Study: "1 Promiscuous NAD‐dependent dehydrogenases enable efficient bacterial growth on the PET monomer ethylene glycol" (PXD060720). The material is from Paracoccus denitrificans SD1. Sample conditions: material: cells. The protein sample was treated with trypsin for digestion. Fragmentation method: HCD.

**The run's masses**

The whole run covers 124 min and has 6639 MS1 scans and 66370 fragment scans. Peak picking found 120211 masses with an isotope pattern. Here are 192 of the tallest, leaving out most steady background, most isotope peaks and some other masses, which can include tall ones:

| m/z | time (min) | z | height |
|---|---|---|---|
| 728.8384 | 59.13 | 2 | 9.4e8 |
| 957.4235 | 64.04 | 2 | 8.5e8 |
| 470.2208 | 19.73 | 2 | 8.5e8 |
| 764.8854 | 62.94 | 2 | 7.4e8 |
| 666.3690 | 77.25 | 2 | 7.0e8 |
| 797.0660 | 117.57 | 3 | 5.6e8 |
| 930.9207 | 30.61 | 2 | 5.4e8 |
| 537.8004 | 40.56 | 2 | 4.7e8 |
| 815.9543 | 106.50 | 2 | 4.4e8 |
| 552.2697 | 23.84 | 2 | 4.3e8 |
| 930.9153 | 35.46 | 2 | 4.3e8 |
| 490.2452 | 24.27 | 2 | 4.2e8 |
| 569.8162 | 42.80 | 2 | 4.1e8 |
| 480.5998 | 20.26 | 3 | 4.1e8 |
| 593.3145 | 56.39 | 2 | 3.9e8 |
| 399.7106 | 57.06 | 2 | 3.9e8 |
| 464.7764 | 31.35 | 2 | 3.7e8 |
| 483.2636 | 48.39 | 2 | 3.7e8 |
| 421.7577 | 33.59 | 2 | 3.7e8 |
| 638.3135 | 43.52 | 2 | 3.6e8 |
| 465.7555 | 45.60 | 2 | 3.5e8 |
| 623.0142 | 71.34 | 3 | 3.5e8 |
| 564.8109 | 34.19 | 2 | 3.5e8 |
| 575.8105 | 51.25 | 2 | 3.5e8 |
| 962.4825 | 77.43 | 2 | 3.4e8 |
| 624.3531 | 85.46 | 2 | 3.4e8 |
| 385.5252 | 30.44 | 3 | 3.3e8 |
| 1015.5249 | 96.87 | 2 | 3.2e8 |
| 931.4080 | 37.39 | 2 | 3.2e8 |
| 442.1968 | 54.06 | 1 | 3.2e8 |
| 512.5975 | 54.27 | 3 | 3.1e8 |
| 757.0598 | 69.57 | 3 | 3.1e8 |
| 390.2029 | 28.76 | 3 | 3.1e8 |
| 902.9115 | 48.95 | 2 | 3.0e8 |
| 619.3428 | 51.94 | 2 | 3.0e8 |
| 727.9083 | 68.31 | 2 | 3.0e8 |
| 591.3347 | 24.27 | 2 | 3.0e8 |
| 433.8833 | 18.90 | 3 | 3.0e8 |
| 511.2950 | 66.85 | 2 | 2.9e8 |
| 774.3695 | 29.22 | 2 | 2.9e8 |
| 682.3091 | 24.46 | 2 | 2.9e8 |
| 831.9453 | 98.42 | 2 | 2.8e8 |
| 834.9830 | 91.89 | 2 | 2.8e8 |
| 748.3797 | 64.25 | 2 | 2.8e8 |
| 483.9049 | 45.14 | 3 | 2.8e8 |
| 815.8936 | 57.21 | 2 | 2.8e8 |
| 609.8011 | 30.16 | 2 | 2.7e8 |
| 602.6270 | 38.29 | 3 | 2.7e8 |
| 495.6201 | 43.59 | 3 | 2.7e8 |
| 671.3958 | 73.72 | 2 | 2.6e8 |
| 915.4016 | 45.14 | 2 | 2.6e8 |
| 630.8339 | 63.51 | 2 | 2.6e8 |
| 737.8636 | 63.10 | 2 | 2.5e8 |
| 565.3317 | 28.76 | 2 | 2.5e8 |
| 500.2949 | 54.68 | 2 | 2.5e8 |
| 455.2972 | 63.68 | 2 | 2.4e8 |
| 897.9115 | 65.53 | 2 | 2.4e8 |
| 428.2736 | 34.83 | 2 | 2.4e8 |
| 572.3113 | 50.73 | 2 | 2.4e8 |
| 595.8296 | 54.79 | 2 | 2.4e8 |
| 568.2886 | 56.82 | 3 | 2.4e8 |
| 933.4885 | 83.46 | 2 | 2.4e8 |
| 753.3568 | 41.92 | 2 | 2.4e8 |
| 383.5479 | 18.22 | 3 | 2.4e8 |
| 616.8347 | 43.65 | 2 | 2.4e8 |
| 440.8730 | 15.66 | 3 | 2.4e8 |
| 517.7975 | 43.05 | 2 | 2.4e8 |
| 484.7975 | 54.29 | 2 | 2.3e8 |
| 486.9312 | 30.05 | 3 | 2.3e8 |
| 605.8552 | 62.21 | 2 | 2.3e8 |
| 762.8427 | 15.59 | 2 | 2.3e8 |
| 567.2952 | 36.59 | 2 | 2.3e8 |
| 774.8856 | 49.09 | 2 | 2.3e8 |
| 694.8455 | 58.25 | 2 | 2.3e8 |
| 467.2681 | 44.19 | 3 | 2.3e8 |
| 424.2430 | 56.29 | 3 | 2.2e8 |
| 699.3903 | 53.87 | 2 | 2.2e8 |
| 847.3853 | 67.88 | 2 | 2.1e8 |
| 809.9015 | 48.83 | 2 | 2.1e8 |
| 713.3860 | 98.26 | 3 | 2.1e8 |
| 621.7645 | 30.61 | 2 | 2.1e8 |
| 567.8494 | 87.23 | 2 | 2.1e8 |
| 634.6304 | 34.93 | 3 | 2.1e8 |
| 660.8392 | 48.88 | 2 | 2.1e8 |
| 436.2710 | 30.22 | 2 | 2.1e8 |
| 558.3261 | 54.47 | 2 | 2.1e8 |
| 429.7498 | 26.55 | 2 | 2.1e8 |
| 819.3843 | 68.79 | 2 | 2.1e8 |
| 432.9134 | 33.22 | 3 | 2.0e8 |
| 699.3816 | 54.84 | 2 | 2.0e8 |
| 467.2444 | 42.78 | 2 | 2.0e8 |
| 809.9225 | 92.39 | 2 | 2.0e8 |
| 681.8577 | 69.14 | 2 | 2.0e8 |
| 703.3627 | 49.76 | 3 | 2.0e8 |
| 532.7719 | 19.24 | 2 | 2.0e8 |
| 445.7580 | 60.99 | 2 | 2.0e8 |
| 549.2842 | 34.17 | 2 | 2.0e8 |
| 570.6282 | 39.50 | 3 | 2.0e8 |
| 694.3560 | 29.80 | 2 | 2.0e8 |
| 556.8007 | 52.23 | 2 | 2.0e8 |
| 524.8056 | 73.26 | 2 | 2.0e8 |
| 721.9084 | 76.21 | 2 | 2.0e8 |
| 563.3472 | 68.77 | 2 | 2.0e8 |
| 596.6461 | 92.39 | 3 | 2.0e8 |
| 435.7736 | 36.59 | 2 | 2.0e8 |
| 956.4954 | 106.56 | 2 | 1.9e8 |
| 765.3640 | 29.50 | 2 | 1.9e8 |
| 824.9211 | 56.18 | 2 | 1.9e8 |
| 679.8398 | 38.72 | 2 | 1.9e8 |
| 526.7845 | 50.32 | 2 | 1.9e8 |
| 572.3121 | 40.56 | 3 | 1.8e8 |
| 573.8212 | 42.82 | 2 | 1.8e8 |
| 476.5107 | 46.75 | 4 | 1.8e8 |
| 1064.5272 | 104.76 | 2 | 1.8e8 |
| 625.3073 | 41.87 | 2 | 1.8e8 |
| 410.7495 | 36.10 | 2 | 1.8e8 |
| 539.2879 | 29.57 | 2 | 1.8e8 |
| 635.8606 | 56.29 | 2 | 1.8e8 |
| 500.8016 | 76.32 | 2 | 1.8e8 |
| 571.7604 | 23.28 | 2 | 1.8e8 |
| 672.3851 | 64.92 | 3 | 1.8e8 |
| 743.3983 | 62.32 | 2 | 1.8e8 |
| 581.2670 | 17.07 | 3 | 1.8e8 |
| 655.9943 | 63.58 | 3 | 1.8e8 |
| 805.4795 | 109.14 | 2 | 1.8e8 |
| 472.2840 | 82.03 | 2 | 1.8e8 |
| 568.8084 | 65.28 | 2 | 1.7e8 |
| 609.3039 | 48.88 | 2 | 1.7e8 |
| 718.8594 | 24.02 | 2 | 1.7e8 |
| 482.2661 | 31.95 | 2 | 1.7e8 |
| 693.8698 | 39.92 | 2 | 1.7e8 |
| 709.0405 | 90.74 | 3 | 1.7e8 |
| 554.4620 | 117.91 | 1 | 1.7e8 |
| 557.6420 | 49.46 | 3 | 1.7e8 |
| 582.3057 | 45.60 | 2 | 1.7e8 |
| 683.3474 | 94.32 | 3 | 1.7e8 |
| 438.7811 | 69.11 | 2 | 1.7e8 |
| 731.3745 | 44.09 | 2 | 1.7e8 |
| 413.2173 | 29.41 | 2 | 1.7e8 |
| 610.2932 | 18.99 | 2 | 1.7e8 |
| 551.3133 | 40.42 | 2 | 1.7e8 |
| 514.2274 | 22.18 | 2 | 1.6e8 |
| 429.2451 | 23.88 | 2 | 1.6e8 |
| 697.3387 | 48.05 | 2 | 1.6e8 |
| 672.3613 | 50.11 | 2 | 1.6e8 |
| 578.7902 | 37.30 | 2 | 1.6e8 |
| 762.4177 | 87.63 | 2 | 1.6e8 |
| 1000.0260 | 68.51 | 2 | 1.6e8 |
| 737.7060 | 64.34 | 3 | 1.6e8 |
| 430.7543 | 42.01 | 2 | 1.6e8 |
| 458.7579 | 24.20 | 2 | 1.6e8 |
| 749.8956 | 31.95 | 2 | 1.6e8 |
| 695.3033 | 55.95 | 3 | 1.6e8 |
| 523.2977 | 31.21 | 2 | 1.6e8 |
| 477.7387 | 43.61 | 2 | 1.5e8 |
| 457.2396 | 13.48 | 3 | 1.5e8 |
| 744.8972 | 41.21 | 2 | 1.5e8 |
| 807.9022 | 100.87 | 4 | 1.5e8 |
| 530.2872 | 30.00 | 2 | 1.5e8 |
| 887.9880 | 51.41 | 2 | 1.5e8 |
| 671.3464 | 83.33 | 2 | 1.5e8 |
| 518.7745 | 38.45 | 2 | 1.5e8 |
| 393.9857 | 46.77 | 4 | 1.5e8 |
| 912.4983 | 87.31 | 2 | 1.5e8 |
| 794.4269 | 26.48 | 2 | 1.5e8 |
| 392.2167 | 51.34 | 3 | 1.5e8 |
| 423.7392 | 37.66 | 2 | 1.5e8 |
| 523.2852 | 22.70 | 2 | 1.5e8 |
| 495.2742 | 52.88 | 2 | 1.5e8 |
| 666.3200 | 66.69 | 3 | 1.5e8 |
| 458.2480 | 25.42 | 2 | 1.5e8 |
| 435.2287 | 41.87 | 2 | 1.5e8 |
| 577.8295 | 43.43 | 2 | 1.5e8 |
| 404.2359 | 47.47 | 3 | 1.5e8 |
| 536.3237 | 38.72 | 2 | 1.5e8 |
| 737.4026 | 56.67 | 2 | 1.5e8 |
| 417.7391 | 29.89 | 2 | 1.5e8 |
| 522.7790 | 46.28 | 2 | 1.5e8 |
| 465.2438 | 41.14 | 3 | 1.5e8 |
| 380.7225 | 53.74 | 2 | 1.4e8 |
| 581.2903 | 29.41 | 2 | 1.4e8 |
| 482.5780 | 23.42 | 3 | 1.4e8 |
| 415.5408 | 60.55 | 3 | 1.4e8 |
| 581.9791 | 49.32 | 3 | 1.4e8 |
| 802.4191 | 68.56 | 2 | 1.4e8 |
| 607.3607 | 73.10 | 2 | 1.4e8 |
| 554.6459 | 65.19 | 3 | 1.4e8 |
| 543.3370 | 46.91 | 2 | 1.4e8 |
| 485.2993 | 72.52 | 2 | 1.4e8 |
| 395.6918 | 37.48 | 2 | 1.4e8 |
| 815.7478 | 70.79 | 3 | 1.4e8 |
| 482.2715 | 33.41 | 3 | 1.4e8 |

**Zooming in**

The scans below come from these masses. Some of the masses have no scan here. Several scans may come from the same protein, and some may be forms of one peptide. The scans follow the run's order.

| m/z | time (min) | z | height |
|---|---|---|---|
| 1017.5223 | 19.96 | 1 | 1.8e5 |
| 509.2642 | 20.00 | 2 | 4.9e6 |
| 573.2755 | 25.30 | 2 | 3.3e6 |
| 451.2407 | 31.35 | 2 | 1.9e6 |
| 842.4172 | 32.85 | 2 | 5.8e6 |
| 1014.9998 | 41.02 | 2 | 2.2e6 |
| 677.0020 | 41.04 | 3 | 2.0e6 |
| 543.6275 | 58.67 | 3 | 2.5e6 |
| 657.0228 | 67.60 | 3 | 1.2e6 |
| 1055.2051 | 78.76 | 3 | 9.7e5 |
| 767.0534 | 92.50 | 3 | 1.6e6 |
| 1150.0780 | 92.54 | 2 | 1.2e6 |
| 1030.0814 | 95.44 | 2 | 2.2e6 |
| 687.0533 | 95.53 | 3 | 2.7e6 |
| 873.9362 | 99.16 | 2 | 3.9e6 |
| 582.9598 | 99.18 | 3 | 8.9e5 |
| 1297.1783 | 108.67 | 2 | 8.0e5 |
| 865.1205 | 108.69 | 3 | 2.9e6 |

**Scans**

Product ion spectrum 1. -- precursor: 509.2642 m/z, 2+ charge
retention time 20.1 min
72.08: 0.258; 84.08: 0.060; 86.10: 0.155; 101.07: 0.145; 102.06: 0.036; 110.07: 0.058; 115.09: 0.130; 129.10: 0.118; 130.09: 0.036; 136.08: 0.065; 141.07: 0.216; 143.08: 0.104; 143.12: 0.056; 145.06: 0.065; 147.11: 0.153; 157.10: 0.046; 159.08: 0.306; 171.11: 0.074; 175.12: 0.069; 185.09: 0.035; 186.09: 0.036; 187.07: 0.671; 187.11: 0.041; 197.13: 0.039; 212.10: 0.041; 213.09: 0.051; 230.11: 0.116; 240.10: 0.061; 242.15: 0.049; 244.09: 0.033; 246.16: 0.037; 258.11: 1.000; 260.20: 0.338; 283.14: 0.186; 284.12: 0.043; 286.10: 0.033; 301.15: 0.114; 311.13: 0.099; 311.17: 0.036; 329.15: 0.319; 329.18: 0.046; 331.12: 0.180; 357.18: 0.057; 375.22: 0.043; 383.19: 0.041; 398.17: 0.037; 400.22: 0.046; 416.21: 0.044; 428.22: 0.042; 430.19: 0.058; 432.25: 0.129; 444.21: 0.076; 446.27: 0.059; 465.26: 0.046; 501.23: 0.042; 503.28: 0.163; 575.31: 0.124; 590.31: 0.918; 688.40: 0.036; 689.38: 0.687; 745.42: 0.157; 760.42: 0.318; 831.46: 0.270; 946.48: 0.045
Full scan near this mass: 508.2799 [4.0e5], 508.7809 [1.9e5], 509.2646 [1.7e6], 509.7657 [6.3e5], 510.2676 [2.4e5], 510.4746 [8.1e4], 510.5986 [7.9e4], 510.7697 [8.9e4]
Assignments: y1 (147.11); y2 (260.20); y3 (375.22); y4 (432.25); y5 (503.28); y6 (590.31); y7 (689.38); y8 (760.42); y9 (831.46); y10 (946.48); b2 (187.07); b3 (258.11); b4 (329.15); y1-H2O (129.10); y1-NH3 (130.09); b3-H2O (240.10); b4-H2O (311.13); a2 (159.08); a3 (230.11); a4 (301.15); int(AA-CO) (115.09); int(AA) (143.08); int(AV-CO) (143.12); int(AV) (171.11); int(VS) (187.11); int(AAV) (242.15); int(AGD) (244.09); int(AAVS) (329.18); int(SAGD) (331.12); int(DAAV) (357.18); imm(V) (72.08); imm(K-NH3) (84.08); imm(L/I) (86.10)
Rank 1: ADAAVSAGDIK
Confidence: 0.99
Protein: Phage tail protein (Pden_1996, A1B3J4)

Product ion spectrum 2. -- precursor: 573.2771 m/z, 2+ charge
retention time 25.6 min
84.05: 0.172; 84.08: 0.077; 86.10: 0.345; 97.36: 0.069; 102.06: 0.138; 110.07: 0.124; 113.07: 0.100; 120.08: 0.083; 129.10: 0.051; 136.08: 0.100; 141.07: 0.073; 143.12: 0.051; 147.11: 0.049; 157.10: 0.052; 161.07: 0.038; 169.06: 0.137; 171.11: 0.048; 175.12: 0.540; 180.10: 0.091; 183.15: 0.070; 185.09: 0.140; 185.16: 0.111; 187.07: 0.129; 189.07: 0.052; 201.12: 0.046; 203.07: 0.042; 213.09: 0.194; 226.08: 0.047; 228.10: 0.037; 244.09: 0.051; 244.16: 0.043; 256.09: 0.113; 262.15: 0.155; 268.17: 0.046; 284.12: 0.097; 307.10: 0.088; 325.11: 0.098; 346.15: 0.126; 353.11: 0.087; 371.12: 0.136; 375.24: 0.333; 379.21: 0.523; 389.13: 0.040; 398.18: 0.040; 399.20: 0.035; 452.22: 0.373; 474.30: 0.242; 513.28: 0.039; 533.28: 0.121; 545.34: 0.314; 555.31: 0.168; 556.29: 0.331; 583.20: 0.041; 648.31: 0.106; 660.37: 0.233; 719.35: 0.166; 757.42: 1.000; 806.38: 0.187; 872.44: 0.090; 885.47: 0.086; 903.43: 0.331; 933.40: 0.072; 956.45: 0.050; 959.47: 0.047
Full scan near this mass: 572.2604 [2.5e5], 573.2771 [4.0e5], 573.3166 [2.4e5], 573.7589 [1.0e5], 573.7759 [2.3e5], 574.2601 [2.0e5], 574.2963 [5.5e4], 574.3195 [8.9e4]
Assignments: y1 (175.12); y2 (262.15); y3 (375.24); y4 (474.30); y5 (545.34); y6 (660.37); y7 (757.42); y7++ (379.21); y8 (872.44); y9 (959.47); b2 (187.07); b4 (389.13); b2-H2O (169.06); b3-H2O (256.09); b4-H2O (371.12); b6-H2O (583.20); a1 (102.06); int(AV-CO) (143.12); int(AV) (171.11); int(DP-CO) (185.09); int(LS) (201.12); int(SD) (203.07); int(DP) (213.09); int(PDA) (284.12); imm(E-H2O) (84.05); imm(L/I) (86.10)
Rank 1: EGSDPDAVLSR
Confidence: 0.99
Protein: Phage tail protein (Pden_1996, A1B3J4)

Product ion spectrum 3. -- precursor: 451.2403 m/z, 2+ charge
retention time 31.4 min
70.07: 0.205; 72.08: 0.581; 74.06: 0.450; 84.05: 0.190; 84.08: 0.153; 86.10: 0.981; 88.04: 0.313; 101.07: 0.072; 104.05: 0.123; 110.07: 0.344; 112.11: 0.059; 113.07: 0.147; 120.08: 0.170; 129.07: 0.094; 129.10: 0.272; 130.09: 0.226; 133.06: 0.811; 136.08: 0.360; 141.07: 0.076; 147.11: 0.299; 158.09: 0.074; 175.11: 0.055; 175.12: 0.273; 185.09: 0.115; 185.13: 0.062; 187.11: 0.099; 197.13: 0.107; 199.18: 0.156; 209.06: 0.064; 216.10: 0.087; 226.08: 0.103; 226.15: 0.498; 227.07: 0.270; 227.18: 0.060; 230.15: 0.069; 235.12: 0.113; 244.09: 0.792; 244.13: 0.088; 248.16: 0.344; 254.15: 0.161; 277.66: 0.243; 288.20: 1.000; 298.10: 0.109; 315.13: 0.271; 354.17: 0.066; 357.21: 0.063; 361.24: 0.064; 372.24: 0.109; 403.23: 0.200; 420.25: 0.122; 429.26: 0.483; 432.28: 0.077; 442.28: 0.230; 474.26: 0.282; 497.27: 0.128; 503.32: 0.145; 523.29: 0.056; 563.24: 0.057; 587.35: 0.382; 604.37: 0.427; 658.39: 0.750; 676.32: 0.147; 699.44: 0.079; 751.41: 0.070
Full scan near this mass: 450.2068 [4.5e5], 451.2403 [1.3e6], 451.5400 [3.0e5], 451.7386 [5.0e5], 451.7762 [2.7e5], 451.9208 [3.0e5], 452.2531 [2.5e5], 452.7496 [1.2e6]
Assignments: y1 (175.12); y2 (288.20); y3 (403.23); y4 (474.26); y5 (587.35); y6 (658.39); b2 (244.09); b3 (315.13); y1-NH3 (158.09); b2-H2O (226.08); b2-NH3 (227.07); b3-NH3 (298.10); a1 (88.04); a2 (216.10); imm(Q-NH3) (84.05); imm(L/I) (86.10); imm(Q) (101.07)
Rank 1: DQALADLR
Confidence: 0.99
Protein: Phage tail protein (Pden_1996, A1B3J4)

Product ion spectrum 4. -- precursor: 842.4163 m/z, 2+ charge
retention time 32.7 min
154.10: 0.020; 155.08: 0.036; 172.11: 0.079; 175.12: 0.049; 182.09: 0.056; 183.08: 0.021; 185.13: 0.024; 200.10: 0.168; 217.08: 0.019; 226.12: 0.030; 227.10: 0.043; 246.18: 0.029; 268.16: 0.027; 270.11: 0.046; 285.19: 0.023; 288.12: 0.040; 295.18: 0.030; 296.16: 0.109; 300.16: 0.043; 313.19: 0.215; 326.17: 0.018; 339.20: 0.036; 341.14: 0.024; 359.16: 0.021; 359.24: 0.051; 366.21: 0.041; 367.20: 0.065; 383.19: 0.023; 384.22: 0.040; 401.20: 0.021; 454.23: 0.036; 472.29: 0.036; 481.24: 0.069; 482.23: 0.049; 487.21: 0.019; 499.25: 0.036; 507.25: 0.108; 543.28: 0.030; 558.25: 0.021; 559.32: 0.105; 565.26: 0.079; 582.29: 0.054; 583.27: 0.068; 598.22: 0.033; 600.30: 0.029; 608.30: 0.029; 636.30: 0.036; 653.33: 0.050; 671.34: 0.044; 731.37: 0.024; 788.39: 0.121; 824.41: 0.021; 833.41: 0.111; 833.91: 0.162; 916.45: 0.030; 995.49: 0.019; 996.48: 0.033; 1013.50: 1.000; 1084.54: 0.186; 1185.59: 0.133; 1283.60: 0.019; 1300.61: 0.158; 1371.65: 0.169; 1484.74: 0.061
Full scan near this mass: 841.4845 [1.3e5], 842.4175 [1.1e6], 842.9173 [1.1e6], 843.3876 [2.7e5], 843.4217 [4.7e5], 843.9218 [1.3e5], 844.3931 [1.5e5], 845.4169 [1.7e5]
Assignments: y1 (175.12); y3 (359.24); y5 (559.32); y7 (731.37); y8 (788.39); y9 (916.45); y10 (1013.50); y10++ (507.25); y11 (1084.54); y12 (1185.59); y13 (1300.61); y14 (1371.65); y15 (1484.74); b2 (200.10); b3 (313.19); b4 (384.22); b5 (499.25); b6 (600.30); b7 (671.34); y10-H2O (995.49); y10-NH3 (996.48); y13-NH3 (1283.60); b2-H2O (182.09); b2-NH3 (183.08); b3-H2O (295.18); b3-NH3 (296.16); b4-H2O (366.21); b4-NH3 (367.20); b5-H2O (481.24); b5-NH3 (482.23); b6-H2O (582.29); b6-NH3 (583.27); b7-H2O (653.33); a2 (172.11); a3 (285.19); precursor-H2O++ (833.41); int(AL) (185.13); int(DT) (217.08); int(PQ) (226.12); int(ADT-H2O) (270.11); int(ADT) (288.12); int(LAD) (300.16); int(ADTA) (359.16); int(LADT) (401.20); precursor-H2O++ iso1 (833.91)
Rank 1: QALADTAPQGGDAEALR
Confidence: 0.99
Protein: Phage tail protein (Pden_1996, A1B3J4)

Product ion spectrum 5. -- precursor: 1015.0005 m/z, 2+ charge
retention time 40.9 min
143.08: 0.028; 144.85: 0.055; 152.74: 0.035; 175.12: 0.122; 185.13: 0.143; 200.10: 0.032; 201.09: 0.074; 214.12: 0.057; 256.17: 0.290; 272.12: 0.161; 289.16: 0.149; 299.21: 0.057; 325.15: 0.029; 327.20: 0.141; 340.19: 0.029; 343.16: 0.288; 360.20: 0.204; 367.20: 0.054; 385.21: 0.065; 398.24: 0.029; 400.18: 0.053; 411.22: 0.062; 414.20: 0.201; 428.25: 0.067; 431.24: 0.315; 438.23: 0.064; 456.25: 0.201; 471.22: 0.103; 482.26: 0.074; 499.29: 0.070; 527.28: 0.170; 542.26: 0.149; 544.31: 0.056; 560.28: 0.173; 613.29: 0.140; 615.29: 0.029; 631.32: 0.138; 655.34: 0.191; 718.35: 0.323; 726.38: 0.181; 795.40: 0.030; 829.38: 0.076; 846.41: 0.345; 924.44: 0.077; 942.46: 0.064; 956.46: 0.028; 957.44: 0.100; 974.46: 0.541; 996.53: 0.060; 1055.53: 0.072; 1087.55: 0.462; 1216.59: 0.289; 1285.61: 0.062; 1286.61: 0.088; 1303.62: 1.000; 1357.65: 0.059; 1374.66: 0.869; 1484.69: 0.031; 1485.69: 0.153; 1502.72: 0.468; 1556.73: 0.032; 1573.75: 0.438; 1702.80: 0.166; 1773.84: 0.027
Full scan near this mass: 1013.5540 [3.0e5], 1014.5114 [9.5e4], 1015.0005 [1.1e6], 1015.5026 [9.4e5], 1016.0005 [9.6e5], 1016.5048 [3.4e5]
Assignments: y1 (175.12); y2 (289.16); y3 (360.20); y4 (431.24); y5 (560.28); y6 (631.32); y7 (718.35); y8 (846.41); y9 (974.46); y10 (1087.55); y11 (1216.59); y12 (1303.62); y13 (1374.66); y14 (1502.72); y15 (1573.75); y16 (1702.80); y17 (1773.84); b2 (185.13); b3 (256.17); b4 (327.20); b5 (456.25); b6 (527.28); b7 (655.34); b8 (726.38); b10 (942.46); b11 (1055.53); y8-NH3 (829.38); y9-NH3 (957.44); y12-H2O (1285.61); y14-NH3 (1485.69); y15-NH3 (1556.73); b5-H2O (438.23); b9-H2O (795.40); b10-H2O (924.44); a4 (299.21); a5 (428.25); a6 (499.29); int(AA) (143.08); int(AQ) (200.10); int(AE) (201.09); int(AAA) (214.12); int(AAE) (272.12); int(AAAE) (343.16); int(AEAQ) (400.18); y12-H2O iso1 (1286.61)
Rank 1: IAAAEAQASELQQSAEAANR
Confidence: 0.99
Protein: Phage tail protein (Pden_1996, A1B3J4)

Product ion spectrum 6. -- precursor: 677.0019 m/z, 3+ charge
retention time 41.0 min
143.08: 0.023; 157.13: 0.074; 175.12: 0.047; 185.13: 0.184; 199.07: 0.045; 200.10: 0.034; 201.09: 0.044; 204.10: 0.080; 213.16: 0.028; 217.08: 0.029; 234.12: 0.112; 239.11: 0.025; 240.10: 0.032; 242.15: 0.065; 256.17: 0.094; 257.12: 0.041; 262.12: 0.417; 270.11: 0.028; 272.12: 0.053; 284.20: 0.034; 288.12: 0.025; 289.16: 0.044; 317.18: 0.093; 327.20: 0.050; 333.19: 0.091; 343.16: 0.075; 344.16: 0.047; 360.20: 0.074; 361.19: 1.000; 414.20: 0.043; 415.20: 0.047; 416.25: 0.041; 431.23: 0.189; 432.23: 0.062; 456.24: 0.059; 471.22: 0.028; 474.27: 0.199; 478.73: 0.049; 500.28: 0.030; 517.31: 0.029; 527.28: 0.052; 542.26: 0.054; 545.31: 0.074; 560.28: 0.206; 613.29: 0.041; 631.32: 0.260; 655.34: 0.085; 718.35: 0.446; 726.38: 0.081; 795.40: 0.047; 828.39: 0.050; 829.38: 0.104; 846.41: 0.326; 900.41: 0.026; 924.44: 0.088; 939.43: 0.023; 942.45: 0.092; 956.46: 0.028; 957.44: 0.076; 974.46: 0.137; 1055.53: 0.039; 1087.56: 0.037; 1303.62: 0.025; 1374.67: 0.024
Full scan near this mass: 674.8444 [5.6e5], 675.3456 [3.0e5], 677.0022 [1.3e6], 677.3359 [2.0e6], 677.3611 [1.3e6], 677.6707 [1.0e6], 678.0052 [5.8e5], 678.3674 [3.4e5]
The same neutral mass as scan 5, at another charge and at about the same time. The peaks in common include that scan's y5, y6, y7, y8, y9, y10, y12 and y13.
Assignments: y1 (175.12); y2 (289.16); y3 (360.20); y4 (431.23); y5 (560.28); y6 (631.32); y7 (718.35); y8 (846.41); y9 (974.46); y10 (1087.56); y12 (1303.62); y13 (1374.67); b2 (185.13); b3 (256.17); b4 (327.20); b5 (456.24); b6 (527.28); b7 (655.34); b8 (726.38); b10 (942.45); b11 (1055.53); y8-H2O (828.39); y8-NH3 (829.38); y9-H2O (956.46); y9-NH3 (957.44); y9-H2O++ (478.73); b9-H2O (795.40); b10-H2O (924.44); a2 (157.13); int(AA) (143.08); int(SE-H2O) (199.07); int(AQ) (200.10); int(AE) (201.09); int(SE) (217.08); int(LQ) (242.15); int(QQ) (257.12); int(ASE-H2O) (270.11); int(AAE) (272.12); int(ASE) (288.12); int(AAAE) (343.16)
Rank 1: IAAAEAQASELQQSAEAANR
Confidence: 0.99
Protein: Phage tail protein (Pden_1996, A1B3J4)

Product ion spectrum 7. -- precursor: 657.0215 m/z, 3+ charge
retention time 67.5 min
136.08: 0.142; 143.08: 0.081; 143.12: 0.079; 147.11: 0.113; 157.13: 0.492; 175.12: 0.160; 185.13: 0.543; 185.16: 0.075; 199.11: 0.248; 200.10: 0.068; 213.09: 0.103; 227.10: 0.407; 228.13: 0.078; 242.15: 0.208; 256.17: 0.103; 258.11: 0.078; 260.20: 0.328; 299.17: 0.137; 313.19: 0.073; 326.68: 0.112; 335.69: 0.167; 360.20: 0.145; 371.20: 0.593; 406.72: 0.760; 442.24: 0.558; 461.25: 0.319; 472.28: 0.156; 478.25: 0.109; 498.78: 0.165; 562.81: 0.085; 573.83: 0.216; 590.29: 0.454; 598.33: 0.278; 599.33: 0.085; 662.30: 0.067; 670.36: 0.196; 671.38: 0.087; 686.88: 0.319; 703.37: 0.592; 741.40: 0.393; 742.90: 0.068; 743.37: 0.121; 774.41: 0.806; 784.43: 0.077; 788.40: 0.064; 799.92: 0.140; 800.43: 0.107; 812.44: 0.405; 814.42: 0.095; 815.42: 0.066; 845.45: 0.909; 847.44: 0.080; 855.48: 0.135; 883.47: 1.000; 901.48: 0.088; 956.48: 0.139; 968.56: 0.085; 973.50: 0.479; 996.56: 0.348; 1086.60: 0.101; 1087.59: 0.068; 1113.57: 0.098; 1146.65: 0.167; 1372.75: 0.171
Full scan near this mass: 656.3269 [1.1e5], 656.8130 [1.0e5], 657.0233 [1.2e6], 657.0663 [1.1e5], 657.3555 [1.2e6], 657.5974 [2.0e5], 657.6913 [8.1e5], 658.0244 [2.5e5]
Assignments: y1 (175.12); y4 (360.20); y5 (461.25); y6 (590.29); y7 (703.37); y8 (774.41); y9 (845.45); y10 (973.50); b6 (599.33); b7 (670.36); b7++ (335.69); b8 (741.40); b8++ (371.20); b9 (812.44); b9++ (406.72); b10 (883.47); b10++ (442.24); b11 (996.56); b11++ (498.78); b12++ (562.81); b13++ (598.33); y10-NH3 (956.48); y10-H2O++ (478.25); b7-H2O++ (326.68); a10 (855.48); a11 (968.56); int(AA) (143.08); int(AL-CO) (157.13); int(AL) (185.13); int(AQ) (200.10); int(LQ) (242.15); int(AAL) (256.17); int(ALQ) (313.19)
Rank 1: RAQAATAAAALQAAIETGGAR
Confidence: 0.99
Protein: Phage tail protein (Pden_1996, A1B3J4)

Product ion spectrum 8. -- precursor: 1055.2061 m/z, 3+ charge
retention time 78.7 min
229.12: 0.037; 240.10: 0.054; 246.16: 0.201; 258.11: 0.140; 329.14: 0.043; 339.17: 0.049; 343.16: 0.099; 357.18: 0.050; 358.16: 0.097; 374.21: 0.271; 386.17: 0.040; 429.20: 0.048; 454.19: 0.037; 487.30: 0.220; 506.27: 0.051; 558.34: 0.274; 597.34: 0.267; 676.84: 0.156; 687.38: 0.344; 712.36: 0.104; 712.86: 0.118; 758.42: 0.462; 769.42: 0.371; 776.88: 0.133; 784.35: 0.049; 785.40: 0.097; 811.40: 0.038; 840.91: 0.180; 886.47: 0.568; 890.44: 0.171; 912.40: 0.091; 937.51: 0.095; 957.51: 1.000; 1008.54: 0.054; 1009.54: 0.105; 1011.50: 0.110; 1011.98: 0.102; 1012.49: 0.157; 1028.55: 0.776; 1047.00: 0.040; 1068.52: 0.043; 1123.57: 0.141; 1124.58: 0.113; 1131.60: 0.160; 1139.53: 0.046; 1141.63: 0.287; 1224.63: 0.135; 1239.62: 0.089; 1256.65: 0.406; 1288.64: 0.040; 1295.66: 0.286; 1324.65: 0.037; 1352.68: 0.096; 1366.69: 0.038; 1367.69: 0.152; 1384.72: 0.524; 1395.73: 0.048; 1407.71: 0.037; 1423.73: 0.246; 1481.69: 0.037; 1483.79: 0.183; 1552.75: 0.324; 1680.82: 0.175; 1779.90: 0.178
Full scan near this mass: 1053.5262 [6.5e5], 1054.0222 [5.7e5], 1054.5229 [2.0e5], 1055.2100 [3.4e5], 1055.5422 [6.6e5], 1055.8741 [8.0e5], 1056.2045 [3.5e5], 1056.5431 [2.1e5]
Assignments: y2 (246.16); y3 (374.21); y4 (487.30); y5 (558.34); y6 (687.38); y7 (758.42); y8 (886.47); y9 (957.51); y10 (1028.55); y11 (1141.63); y12 (1256.65); y13 (1384.72); y14 (1483.79); b2 (229.12); b3 (358.16); b7 (769.42); b9 (937.51); b10 (1008.54); b11 (1123.57); b12 (1224.63); b13 (1295.66); b14 (1352.68); b14++ (676.84); b15 (1423.73); b15++ (712.36); b16 (1552.75); b16++ (776.88); b17 (1680.82); b17++ (840.91); b18 (1779.90); b18++ (890.44); b20++ (1011.98); b21++ (1068.52); y10-NH3++ (506.27); y12-NH3 (1239.62); y13-H2O (1366.69); y13-NH3 (1367.69); a15 (1395.73); int(EQ-H2O) (240.10); int(EQ) (258.11); int(AEQ) (329.14); int(EQV-H2O) (339.17); int(VQD) (343.16); int(EQV) (357.18); int(GAEQ) (386.17); int(DELA) (429.20); b15++ iso1 (712.86); b20++ iso1 (1012.49)
Rank 1: IDELAARPAADTAGAEQVQDLAAQAEALQAR
Confidence: 0.98
Protein: Phage tail protein (Pden_1996, A1B3J4)

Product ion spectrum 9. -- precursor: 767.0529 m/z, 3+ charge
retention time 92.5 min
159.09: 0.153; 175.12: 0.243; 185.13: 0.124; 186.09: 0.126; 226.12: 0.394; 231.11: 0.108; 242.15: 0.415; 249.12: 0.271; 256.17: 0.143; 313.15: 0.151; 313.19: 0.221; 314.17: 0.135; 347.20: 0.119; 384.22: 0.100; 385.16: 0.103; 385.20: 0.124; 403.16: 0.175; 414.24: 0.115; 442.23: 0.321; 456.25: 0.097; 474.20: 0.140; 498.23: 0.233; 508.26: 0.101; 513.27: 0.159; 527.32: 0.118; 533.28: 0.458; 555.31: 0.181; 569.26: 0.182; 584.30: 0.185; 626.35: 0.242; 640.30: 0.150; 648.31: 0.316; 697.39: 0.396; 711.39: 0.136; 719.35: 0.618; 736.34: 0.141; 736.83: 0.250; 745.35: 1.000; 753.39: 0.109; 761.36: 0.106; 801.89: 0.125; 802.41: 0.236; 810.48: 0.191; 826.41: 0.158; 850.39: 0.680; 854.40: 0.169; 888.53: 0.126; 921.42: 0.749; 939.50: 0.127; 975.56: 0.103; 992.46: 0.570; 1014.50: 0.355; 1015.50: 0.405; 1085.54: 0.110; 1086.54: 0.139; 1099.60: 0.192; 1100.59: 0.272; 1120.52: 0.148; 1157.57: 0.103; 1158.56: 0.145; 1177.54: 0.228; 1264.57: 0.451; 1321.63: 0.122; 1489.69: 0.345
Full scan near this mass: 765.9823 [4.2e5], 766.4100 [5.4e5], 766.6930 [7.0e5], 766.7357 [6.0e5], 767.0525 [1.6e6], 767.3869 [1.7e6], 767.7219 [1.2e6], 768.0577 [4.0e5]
Assignments: y1 (175.12); y3 (347.20); y4 (533.28); y5 (648.31); y6 (719.35); y7 (850.39); y8 (921.42); y9 (992.46); y10 (1120.52); y11 (1177.54); y12 (1264.57); y14 (1489.69); y14++ (745.35); y15++ (801.89); b3 (242.15); b4 (313.19); b5 (442.23); b6 (555.31); b7 (626.35); b8 (697.39); b9 (810.48); y14-H2O++ (736.34); y14-NH3++ (736.83); a5 (414.24); a6 (527.32); int(AL) (185.13); int(GQ) (186.09); int(PQ) (226.12); int(ALA) (256.17); int(PQS) (313.15); int(LAE) (314.17); int(DWT) (403.16); int(ADWT) (474.20); int(PQSGQ) (498.23); imm(W) (159.09)
Rank 1: GALAEIAALPQSGQAAMADWTAR
Confidence: 0.99
Protein: Phage tail protein (Pden_1996, A1B3J4)

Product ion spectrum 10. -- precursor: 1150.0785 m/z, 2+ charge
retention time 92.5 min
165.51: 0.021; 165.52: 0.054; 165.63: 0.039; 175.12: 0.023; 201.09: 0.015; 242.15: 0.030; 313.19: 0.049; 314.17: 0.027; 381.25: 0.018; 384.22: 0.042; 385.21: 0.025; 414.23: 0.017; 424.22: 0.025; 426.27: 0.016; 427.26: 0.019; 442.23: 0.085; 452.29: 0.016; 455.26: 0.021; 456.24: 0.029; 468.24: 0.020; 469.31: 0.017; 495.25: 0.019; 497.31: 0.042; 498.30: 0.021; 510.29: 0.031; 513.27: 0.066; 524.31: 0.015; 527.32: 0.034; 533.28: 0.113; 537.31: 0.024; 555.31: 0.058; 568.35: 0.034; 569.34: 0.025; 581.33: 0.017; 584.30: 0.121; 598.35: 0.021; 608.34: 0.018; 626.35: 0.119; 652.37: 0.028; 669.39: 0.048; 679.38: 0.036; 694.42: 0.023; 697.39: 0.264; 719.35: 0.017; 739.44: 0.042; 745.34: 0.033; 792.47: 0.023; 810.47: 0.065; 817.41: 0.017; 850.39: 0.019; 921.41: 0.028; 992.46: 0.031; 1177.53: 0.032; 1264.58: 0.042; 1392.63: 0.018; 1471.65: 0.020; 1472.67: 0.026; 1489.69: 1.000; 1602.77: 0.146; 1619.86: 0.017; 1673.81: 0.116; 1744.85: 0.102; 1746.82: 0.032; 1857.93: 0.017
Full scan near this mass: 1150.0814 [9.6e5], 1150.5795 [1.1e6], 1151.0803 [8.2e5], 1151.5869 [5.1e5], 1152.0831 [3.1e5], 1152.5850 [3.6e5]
The same neutral mass as scan 9, at another charge and at about the same time. The peaks in common include scan 9's y6, y7, y8, y9, y11, y12, y14 and y14++.
Assignments: y1 (175.12); y4 (533.28); y6 (719.35); y7 (850.39); y8 (921.41); y9 (992.46); y11 (1177.53); y12 (1264.58); y13 (1392.63); y14 (1489.69); y14++ (745.34); y15 (1602.77); y16 (1673.81); y17 (1744.85); y18 (1857.93); b3 (242.15); b4 (313.19); b5 (442.23); b6 (555.31); b7 (626.35); b8 (697.39); b9 (810.47); y14-NH3 (1472.67); b5-H2O (424.22); b6-H2O (537.31); b7-H2O (608.34); b8-H2O (679.38); b9-H2O (792.47); a5 (414.23); a6 (527.32); a7 (598.35); a8 (669.39); int(AE) (201.09); int(LAE) (314.17); int(ALAE) (385.21); int(LAEI) (427.26)
Rank 1: GALAEIAALPQSGQAAMADWTAR
Confidence: 0.99
Protein: Phage tail protein (Pden_1996, A1B3J4)

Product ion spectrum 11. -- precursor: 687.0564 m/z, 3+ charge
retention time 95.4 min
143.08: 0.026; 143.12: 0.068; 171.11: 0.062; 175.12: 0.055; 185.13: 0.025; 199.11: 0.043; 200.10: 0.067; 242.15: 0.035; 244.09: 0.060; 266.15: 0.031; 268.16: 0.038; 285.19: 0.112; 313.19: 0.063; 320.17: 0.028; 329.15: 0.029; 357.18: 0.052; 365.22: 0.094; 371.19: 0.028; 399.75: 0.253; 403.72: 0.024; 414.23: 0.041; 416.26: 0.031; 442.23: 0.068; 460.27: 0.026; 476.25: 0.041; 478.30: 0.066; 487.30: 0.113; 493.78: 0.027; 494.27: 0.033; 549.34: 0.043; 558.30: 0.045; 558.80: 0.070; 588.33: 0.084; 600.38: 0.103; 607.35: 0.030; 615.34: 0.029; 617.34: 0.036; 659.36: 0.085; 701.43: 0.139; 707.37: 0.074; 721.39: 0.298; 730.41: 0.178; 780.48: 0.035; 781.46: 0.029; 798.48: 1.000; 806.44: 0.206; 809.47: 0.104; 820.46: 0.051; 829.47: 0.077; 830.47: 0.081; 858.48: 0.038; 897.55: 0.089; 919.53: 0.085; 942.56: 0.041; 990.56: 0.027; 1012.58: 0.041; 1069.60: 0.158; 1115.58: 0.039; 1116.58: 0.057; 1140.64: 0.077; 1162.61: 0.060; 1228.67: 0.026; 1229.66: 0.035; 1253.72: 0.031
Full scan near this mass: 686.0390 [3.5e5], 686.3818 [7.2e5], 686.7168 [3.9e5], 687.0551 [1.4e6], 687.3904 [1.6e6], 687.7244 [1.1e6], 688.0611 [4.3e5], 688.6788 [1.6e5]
Assignments: y1 (175.12); y3 (416.26); y4 (487.30); y5 (600.38); y6 (701.43); y7 (798.48); y7++ (399.75); y8 (897.55); y9 (1012.58); y10 (1069.60); y11 (1140.64); y12 (1253.72); y16++ (809.47); b2 (143.08); b3 (200.10); b4 (313.19); b5 (442.23); b8 (707.37); b9 (806.44); b10 (919.53); b11 (990.56); b13 (1162.61); y7-H2O (780.48); y7-NH3 (781.46); a4 (285.19); a5 (414.23); int(GI-CO) (143.12); int(GI) (171.11); int(LA) (185.13); int(PT) (199.11); int(QL) (242.15); int(AGD) (244.09); int(PPA) (266.15); int(PAV) (268.16); int(LAGD) (357.18); int(PPAV) (365.22); int(AGIE) (371.19); int(PPAVL) (478.30); int(PPAVLA) (549.34)
Rank 1: AAGIEPPAVLAGDVPTLAQLR
Confidence: 0.99
Protein: Phage tail protein (Pden_1996, A1B3J4)
Probable second peptide in the scan: YRPSLIQQELVAAGWLGR (3+), giving b2 (320.17); y5 (588.33); b5 (617.34); y6 (659.36); y8 (829.47); b7 (858.48); y9 (942.56); b9 (1115.58); b10 (1228.67)

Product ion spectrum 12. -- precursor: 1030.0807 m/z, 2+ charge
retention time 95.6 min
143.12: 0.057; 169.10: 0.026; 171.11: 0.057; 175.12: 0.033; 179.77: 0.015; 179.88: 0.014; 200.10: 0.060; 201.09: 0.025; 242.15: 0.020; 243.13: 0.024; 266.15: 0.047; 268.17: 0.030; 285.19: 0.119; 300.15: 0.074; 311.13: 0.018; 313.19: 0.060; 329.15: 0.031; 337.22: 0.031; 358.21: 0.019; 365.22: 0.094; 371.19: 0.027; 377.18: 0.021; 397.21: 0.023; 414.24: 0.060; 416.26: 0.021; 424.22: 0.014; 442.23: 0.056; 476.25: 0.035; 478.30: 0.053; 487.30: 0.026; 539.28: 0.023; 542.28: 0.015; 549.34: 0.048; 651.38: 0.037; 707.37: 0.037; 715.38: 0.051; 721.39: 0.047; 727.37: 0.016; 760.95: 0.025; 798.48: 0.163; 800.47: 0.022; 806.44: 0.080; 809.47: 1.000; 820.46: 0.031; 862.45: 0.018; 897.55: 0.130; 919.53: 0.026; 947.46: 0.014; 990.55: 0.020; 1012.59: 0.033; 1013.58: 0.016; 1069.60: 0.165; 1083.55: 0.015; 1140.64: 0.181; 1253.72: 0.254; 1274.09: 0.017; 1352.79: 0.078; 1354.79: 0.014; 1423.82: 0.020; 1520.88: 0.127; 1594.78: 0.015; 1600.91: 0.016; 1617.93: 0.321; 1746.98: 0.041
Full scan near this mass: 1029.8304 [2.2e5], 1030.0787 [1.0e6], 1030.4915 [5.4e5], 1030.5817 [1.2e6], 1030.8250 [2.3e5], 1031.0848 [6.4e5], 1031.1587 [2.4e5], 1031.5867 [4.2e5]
Same neutral mass as scan 11, in a different charge state and at about the same time. Recurring here: that scan's y3, y4, y7, y8, y10, y11, y12 and y16++.
Assignments: y1 (175.12); y3 (416.26); y4 (487.30); y7 (798.48); y8 (897.55); y10 (1069.60); y11 (1140.64); y12 (1253.72); y13 (1352.79); y14 (1423.82); y15 (1520.88); y15++ (760.95); y16 (1617.93); y16++ (809.47); y17 (1746.98); b3 (200.10); b4 (313.19); b5 (442.23); b6 (539.28); b8 (707.37); b9 (806.44); b10 (919.53); b11 (990.55); y16-NH3 (1600.91); y16-H2O++ (800.47); b5-H2O (424.22); a4 (285.19); a5 (414.24); int(GI-CO) (143.12); int(PA) (169.10); int(GI) (171.11); int(QL) (242.15); int(IE) (243.13); int(PPA) (266.15); int(PAV) (268.17); int(GIE) (300.15); int(PPAV) (365.22); int(AGIE) (371.19); int(GIEP) (397.21); int(PPAVL) (478.30); int(PPAVLA) (549.34)
Rank 1: AAGIEPPAVLAGDVPTLAQLR
Confidence: 0.99
Protein: Phage tail protein (Pden_1996, A1B3J4)

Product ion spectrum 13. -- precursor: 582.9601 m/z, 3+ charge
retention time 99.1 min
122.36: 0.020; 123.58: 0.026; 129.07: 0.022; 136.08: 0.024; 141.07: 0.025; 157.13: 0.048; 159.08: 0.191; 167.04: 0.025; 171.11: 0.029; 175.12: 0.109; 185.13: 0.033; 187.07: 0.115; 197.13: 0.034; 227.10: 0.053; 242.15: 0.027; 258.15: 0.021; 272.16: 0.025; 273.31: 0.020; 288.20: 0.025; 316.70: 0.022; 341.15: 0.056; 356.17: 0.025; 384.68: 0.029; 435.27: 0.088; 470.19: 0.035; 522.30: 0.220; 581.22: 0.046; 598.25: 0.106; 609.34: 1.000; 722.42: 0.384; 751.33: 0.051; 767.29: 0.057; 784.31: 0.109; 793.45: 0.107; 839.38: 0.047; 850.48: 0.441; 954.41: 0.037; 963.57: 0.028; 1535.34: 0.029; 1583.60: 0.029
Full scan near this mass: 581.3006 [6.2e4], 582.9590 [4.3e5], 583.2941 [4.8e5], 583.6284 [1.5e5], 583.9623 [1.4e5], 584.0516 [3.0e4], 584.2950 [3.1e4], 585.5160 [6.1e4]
Assignments: y1 (175.12); y2 (288.20); y3 (435.27); y4 (522.30); y5 (609.34); y6 (722.42); y7 (793.45); y8 (850.48); y9 (963.57); b2 (187.07); b8 (784.31); b10 (954.41); b8-NH3 (767.29); a2 (159.08); int(GA) (129.07); int(AL-CO) (157.13); int(LG) (171.11); int(AL) (185.13); int(PE) (227.10); int(GAL) (242.15); int(PEN) (341.15); int(PENE) (470.19); int(PENEGA) (598.25)
Rank 1: DAPENEGALGAISSFLR
Confidence: 0.99
Protein: Phage tail protein (Pden_1996, A1B3J4)

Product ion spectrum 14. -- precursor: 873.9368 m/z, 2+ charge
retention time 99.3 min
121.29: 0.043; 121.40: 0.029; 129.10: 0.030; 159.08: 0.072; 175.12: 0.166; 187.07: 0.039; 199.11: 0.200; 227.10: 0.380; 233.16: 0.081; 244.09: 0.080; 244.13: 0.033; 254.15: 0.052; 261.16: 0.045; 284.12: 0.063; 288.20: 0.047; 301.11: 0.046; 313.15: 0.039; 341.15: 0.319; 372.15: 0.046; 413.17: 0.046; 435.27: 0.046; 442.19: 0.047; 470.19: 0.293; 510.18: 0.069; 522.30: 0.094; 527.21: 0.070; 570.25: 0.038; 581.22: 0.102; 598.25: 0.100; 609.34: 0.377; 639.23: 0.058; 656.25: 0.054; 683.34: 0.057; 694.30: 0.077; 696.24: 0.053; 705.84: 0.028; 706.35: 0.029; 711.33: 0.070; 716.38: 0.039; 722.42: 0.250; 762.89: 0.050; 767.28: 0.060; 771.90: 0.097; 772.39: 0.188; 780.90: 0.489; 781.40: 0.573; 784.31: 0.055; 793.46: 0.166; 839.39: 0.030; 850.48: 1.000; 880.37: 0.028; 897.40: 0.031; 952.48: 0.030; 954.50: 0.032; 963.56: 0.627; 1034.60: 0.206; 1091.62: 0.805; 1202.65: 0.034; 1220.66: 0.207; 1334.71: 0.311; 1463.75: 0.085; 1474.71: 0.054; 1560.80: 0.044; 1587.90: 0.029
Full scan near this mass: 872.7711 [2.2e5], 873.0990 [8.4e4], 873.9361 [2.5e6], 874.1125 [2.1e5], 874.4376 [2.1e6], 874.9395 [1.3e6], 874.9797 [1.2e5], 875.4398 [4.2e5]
Same neutral mass as scan 13, in a different charge state and at about the same time. Shared peaks include that scan's y2, y3, y4, y5, y6, y7, y8 and y9.
Assignments: y1 (175.12); y2 (288.20); y3 (435.27); y4 (522.30); y5 (609.34); y6 (722.42); y7 (793.46); y8 (850.48); y9 (963.56); y10 (1034.60); y11 (1091.62); y12 (1220.66); y13 (1334.71); y14 (1463.75); y15 (1560.80); y15++ (780.90); b2 (187.07); b3 (284.12); b4 (413.17); b5 (527.21); b6 (656.25); b8 (784.31); y12-H2O (1202.65); y15-H2O++ (771.90); y15-NH3++ (772.39); b5-NH3 (510.18); b6-NH3 (639.23); b7-NH3 (696.24); b8-NH3 (767.28); b9-NH3 (880.37); a2 (159.08); int(PE-CO) (199.11); int(PE) (227.10); int(FL-CO) (233.16); int(EN) (244.09); int(FL) (261.16); int(NEG) (301.11); int(PEN) (341.15); int(NEGA) (372.15); int(PENE) (470.19); int(PENEGA) (598.25); y15++ iso1 (781.40)
Rank 1: DAPENEGALGAISSFLR
Confidence: 0.99
Protein: Phage tail protein (Pden_1996, A1B3J4)

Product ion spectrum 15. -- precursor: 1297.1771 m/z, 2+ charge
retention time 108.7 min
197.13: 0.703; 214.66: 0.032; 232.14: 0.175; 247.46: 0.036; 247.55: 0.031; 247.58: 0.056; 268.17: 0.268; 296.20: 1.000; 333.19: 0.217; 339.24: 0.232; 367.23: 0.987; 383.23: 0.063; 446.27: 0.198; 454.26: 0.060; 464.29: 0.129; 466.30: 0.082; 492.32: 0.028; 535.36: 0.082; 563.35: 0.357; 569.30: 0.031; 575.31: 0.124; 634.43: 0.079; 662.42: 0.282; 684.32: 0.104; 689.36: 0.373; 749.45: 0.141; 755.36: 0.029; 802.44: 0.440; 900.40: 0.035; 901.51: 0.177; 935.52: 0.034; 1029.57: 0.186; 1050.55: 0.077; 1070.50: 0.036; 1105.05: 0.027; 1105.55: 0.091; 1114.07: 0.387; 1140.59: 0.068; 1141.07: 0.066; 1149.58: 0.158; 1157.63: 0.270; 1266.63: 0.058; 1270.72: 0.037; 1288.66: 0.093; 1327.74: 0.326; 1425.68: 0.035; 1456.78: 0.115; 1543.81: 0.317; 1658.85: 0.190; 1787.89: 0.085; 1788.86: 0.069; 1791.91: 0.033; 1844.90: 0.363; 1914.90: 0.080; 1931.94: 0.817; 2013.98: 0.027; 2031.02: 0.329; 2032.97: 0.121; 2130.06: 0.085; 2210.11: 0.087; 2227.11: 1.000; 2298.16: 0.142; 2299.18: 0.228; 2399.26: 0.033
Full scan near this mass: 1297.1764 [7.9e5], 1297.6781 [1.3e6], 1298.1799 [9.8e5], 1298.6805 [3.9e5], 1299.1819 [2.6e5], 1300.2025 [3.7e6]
Assignments: y2 (232.14); y3 (333.19); y4 (446.27); y5 (575.31); y6 (689.36); y7 (802.44); y8 (901.51); y9 (1029.57); y10 (1157.63); y11 (1270.72); y12 (1327.74); y13 (1456.78); y14 (1543.81); y15 (1658.85); y16 (1787.89); y17 (1844.90); y18 (1931.94); y19 (2031.02); y20 (2130.06); y21 (2227.11); y21++ (1114.07); y22 (2298.16); y22++ (1149.58); b2 (197.13); b3 (296.20); b4 (367.23); b5 (464.29); b6 (563.35); b7 (662.42); b8 (749.45); b10 (935.52); b11 (1050.55); b13 (1266.63); b18 (1791.91); y10-NH3 (1140.59); y18-NH3 (1914.90); y19-NH3 (2013.98); y21-NH3 (2210.11); y21-H2O++ (1105.05); y21-NH3++ (1105.55); y22-NH3++ (1141.07); a4 (339.24); a6 (535.36); a7 (634.43); precursor-NH3++ (1288.66); int(VAP) (268.17); int(PVVS) (383.23); int(PVVSGE) (569.30); y22 iso1 (2299.18)
Rank 1: PVVAPVVSGEDSEGLQQVLNELTGR
Confidence: 0.99
Protein: Phage tail protein (Pden_1996, A1B3J4)

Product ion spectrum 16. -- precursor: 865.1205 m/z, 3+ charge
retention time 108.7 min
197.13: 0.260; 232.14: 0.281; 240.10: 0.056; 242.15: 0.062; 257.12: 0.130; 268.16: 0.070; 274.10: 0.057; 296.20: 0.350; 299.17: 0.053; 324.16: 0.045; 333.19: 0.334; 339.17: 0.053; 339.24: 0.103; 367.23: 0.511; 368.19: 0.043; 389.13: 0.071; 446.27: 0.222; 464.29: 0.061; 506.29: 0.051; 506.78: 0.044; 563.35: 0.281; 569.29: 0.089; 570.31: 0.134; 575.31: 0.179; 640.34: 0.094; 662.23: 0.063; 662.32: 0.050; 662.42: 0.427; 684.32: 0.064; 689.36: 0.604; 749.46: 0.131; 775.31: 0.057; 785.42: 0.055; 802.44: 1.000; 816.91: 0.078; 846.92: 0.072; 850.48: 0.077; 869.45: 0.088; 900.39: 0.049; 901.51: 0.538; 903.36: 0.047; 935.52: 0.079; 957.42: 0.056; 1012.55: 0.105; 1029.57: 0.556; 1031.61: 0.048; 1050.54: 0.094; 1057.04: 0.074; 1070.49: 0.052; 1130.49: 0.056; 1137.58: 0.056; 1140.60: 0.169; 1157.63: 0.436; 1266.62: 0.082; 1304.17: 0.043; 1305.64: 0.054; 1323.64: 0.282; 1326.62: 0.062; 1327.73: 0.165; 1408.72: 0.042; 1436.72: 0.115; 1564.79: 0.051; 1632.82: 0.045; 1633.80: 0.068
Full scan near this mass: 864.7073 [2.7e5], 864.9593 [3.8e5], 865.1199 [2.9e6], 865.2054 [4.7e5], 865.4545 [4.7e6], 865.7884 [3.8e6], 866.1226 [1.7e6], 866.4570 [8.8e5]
Same neutral mass as scan 15, in a different charge state and at about the same time. Shared peaks include scan 15's y4, y5, y6, y7, y8, y9, y10 and y12.
Assignments: y2 (232.14); y3 (333.19); y4 (446.27); y5 (575.31); y6 (689.36); y7 (802.44); y8 (901.51); y9 (1029.57); y10 (1157.63); y12 (1327.73); b2 (197.13); b3 (296.20); b4 (367.23); b5 (464.29); b6 (563.35); b7 (662.42); b8 (749.46); b10 (935.52); b11 (1050.54); b12 (1137.58); b13 (1266.62); b14 (1323.64); b15 (1436.72); b16 (1564.79); y7-NH3 (785.42); y9-NH3 (1012.55); y9-H2O++ (506.29); y10-NH3 (1140.60); y10-H2O++ (570.31); b14-H2O (1305.64); a4 (339.24); a15 (1408.72); int(LQ) (242.15); int(QQ) (257.12); int(VAP) (268.16); int(SGE) (274.10); int(GLQ) (299.17); int(SGED) (389.13); int(PVVSGE) (569.29)
Rank 1: PVVAPVVSGEDSEGLQQVLNELTGR
Confidence: 0.99
Protein: Phage tail protein (Pden_1996, A1B3J4)

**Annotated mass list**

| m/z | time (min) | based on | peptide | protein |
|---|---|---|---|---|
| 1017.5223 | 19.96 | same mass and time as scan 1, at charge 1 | ADAAVSAGDIK | Phage tail protein (A1B3J4) |
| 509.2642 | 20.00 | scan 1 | ADAAVSAGDIK | Phage tail protein (A1B3J4) |
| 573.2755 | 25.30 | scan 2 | EGSDPDAVLSR | Phage tail protein (A1B3J4) |
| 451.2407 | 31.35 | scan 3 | DQALADLR | Phage tail protein (A1B3J4) |
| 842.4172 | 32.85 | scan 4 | QALADTAPQGGDAEALR | Phage tail protein (A1B3J4) |
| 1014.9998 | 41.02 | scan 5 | IAAAEAQASELQQSAEAANR | Phage tail protein (A1B3J4) |
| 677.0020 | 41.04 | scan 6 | IAAAEAQASELQQSAEAANR | Phage tail protein (A1B3J4) |
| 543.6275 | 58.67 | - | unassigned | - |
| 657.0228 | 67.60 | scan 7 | RAQAATAAAALQAAIETGGAR | Phage tail protein (A1B3J4) |
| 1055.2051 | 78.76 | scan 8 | IDELAARPAADTAGAEQVQDLAAQAEALQAR | Phage tail protein (A1B3J4) |
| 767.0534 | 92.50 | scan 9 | GALAEIAALPQSGQAAMADWTAR | Phage tail protein (A1B3J4) |
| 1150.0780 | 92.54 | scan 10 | GALAEIAALPQSGQAAMADWTAR | Phage tail protein (A1B3J4) |
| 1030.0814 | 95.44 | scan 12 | AAGIEPPAVLAGDVPTLAQLR | Phage tail protein (A1B3J4) |
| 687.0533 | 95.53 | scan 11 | AAGIEPPAVLAGDVPTLAQLR | Phage tail protein (A1B3J4) |
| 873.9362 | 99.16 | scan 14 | DAPENEGALGAISSFLR | Phage tail protein (A1B3J4) |
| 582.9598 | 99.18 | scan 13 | DAPENEGALGAISSFLR | Phage tail protein (A1B3J4) |
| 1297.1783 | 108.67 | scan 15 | PVVAPVVSGEDSEGLQQVLNELTGR | Phage tail protein (A1B3J4) |
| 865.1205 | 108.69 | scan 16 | PVVAPVVSGEDSEGLQQVLNELTGR | Phage tail protein (A1B3J4) |

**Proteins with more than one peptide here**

- Scans 1, 2, 3, 4, 5, 6, 7, 8, 9, 10, 11, 12, 13, 14, 15 and 16: 11 peptides of Phage tail protein (Pden_1996, A1B3J4). These scans cover residues 236-252, 272-296, 304-334, 346-415, 432-448 and 460-504 of its 523 residues.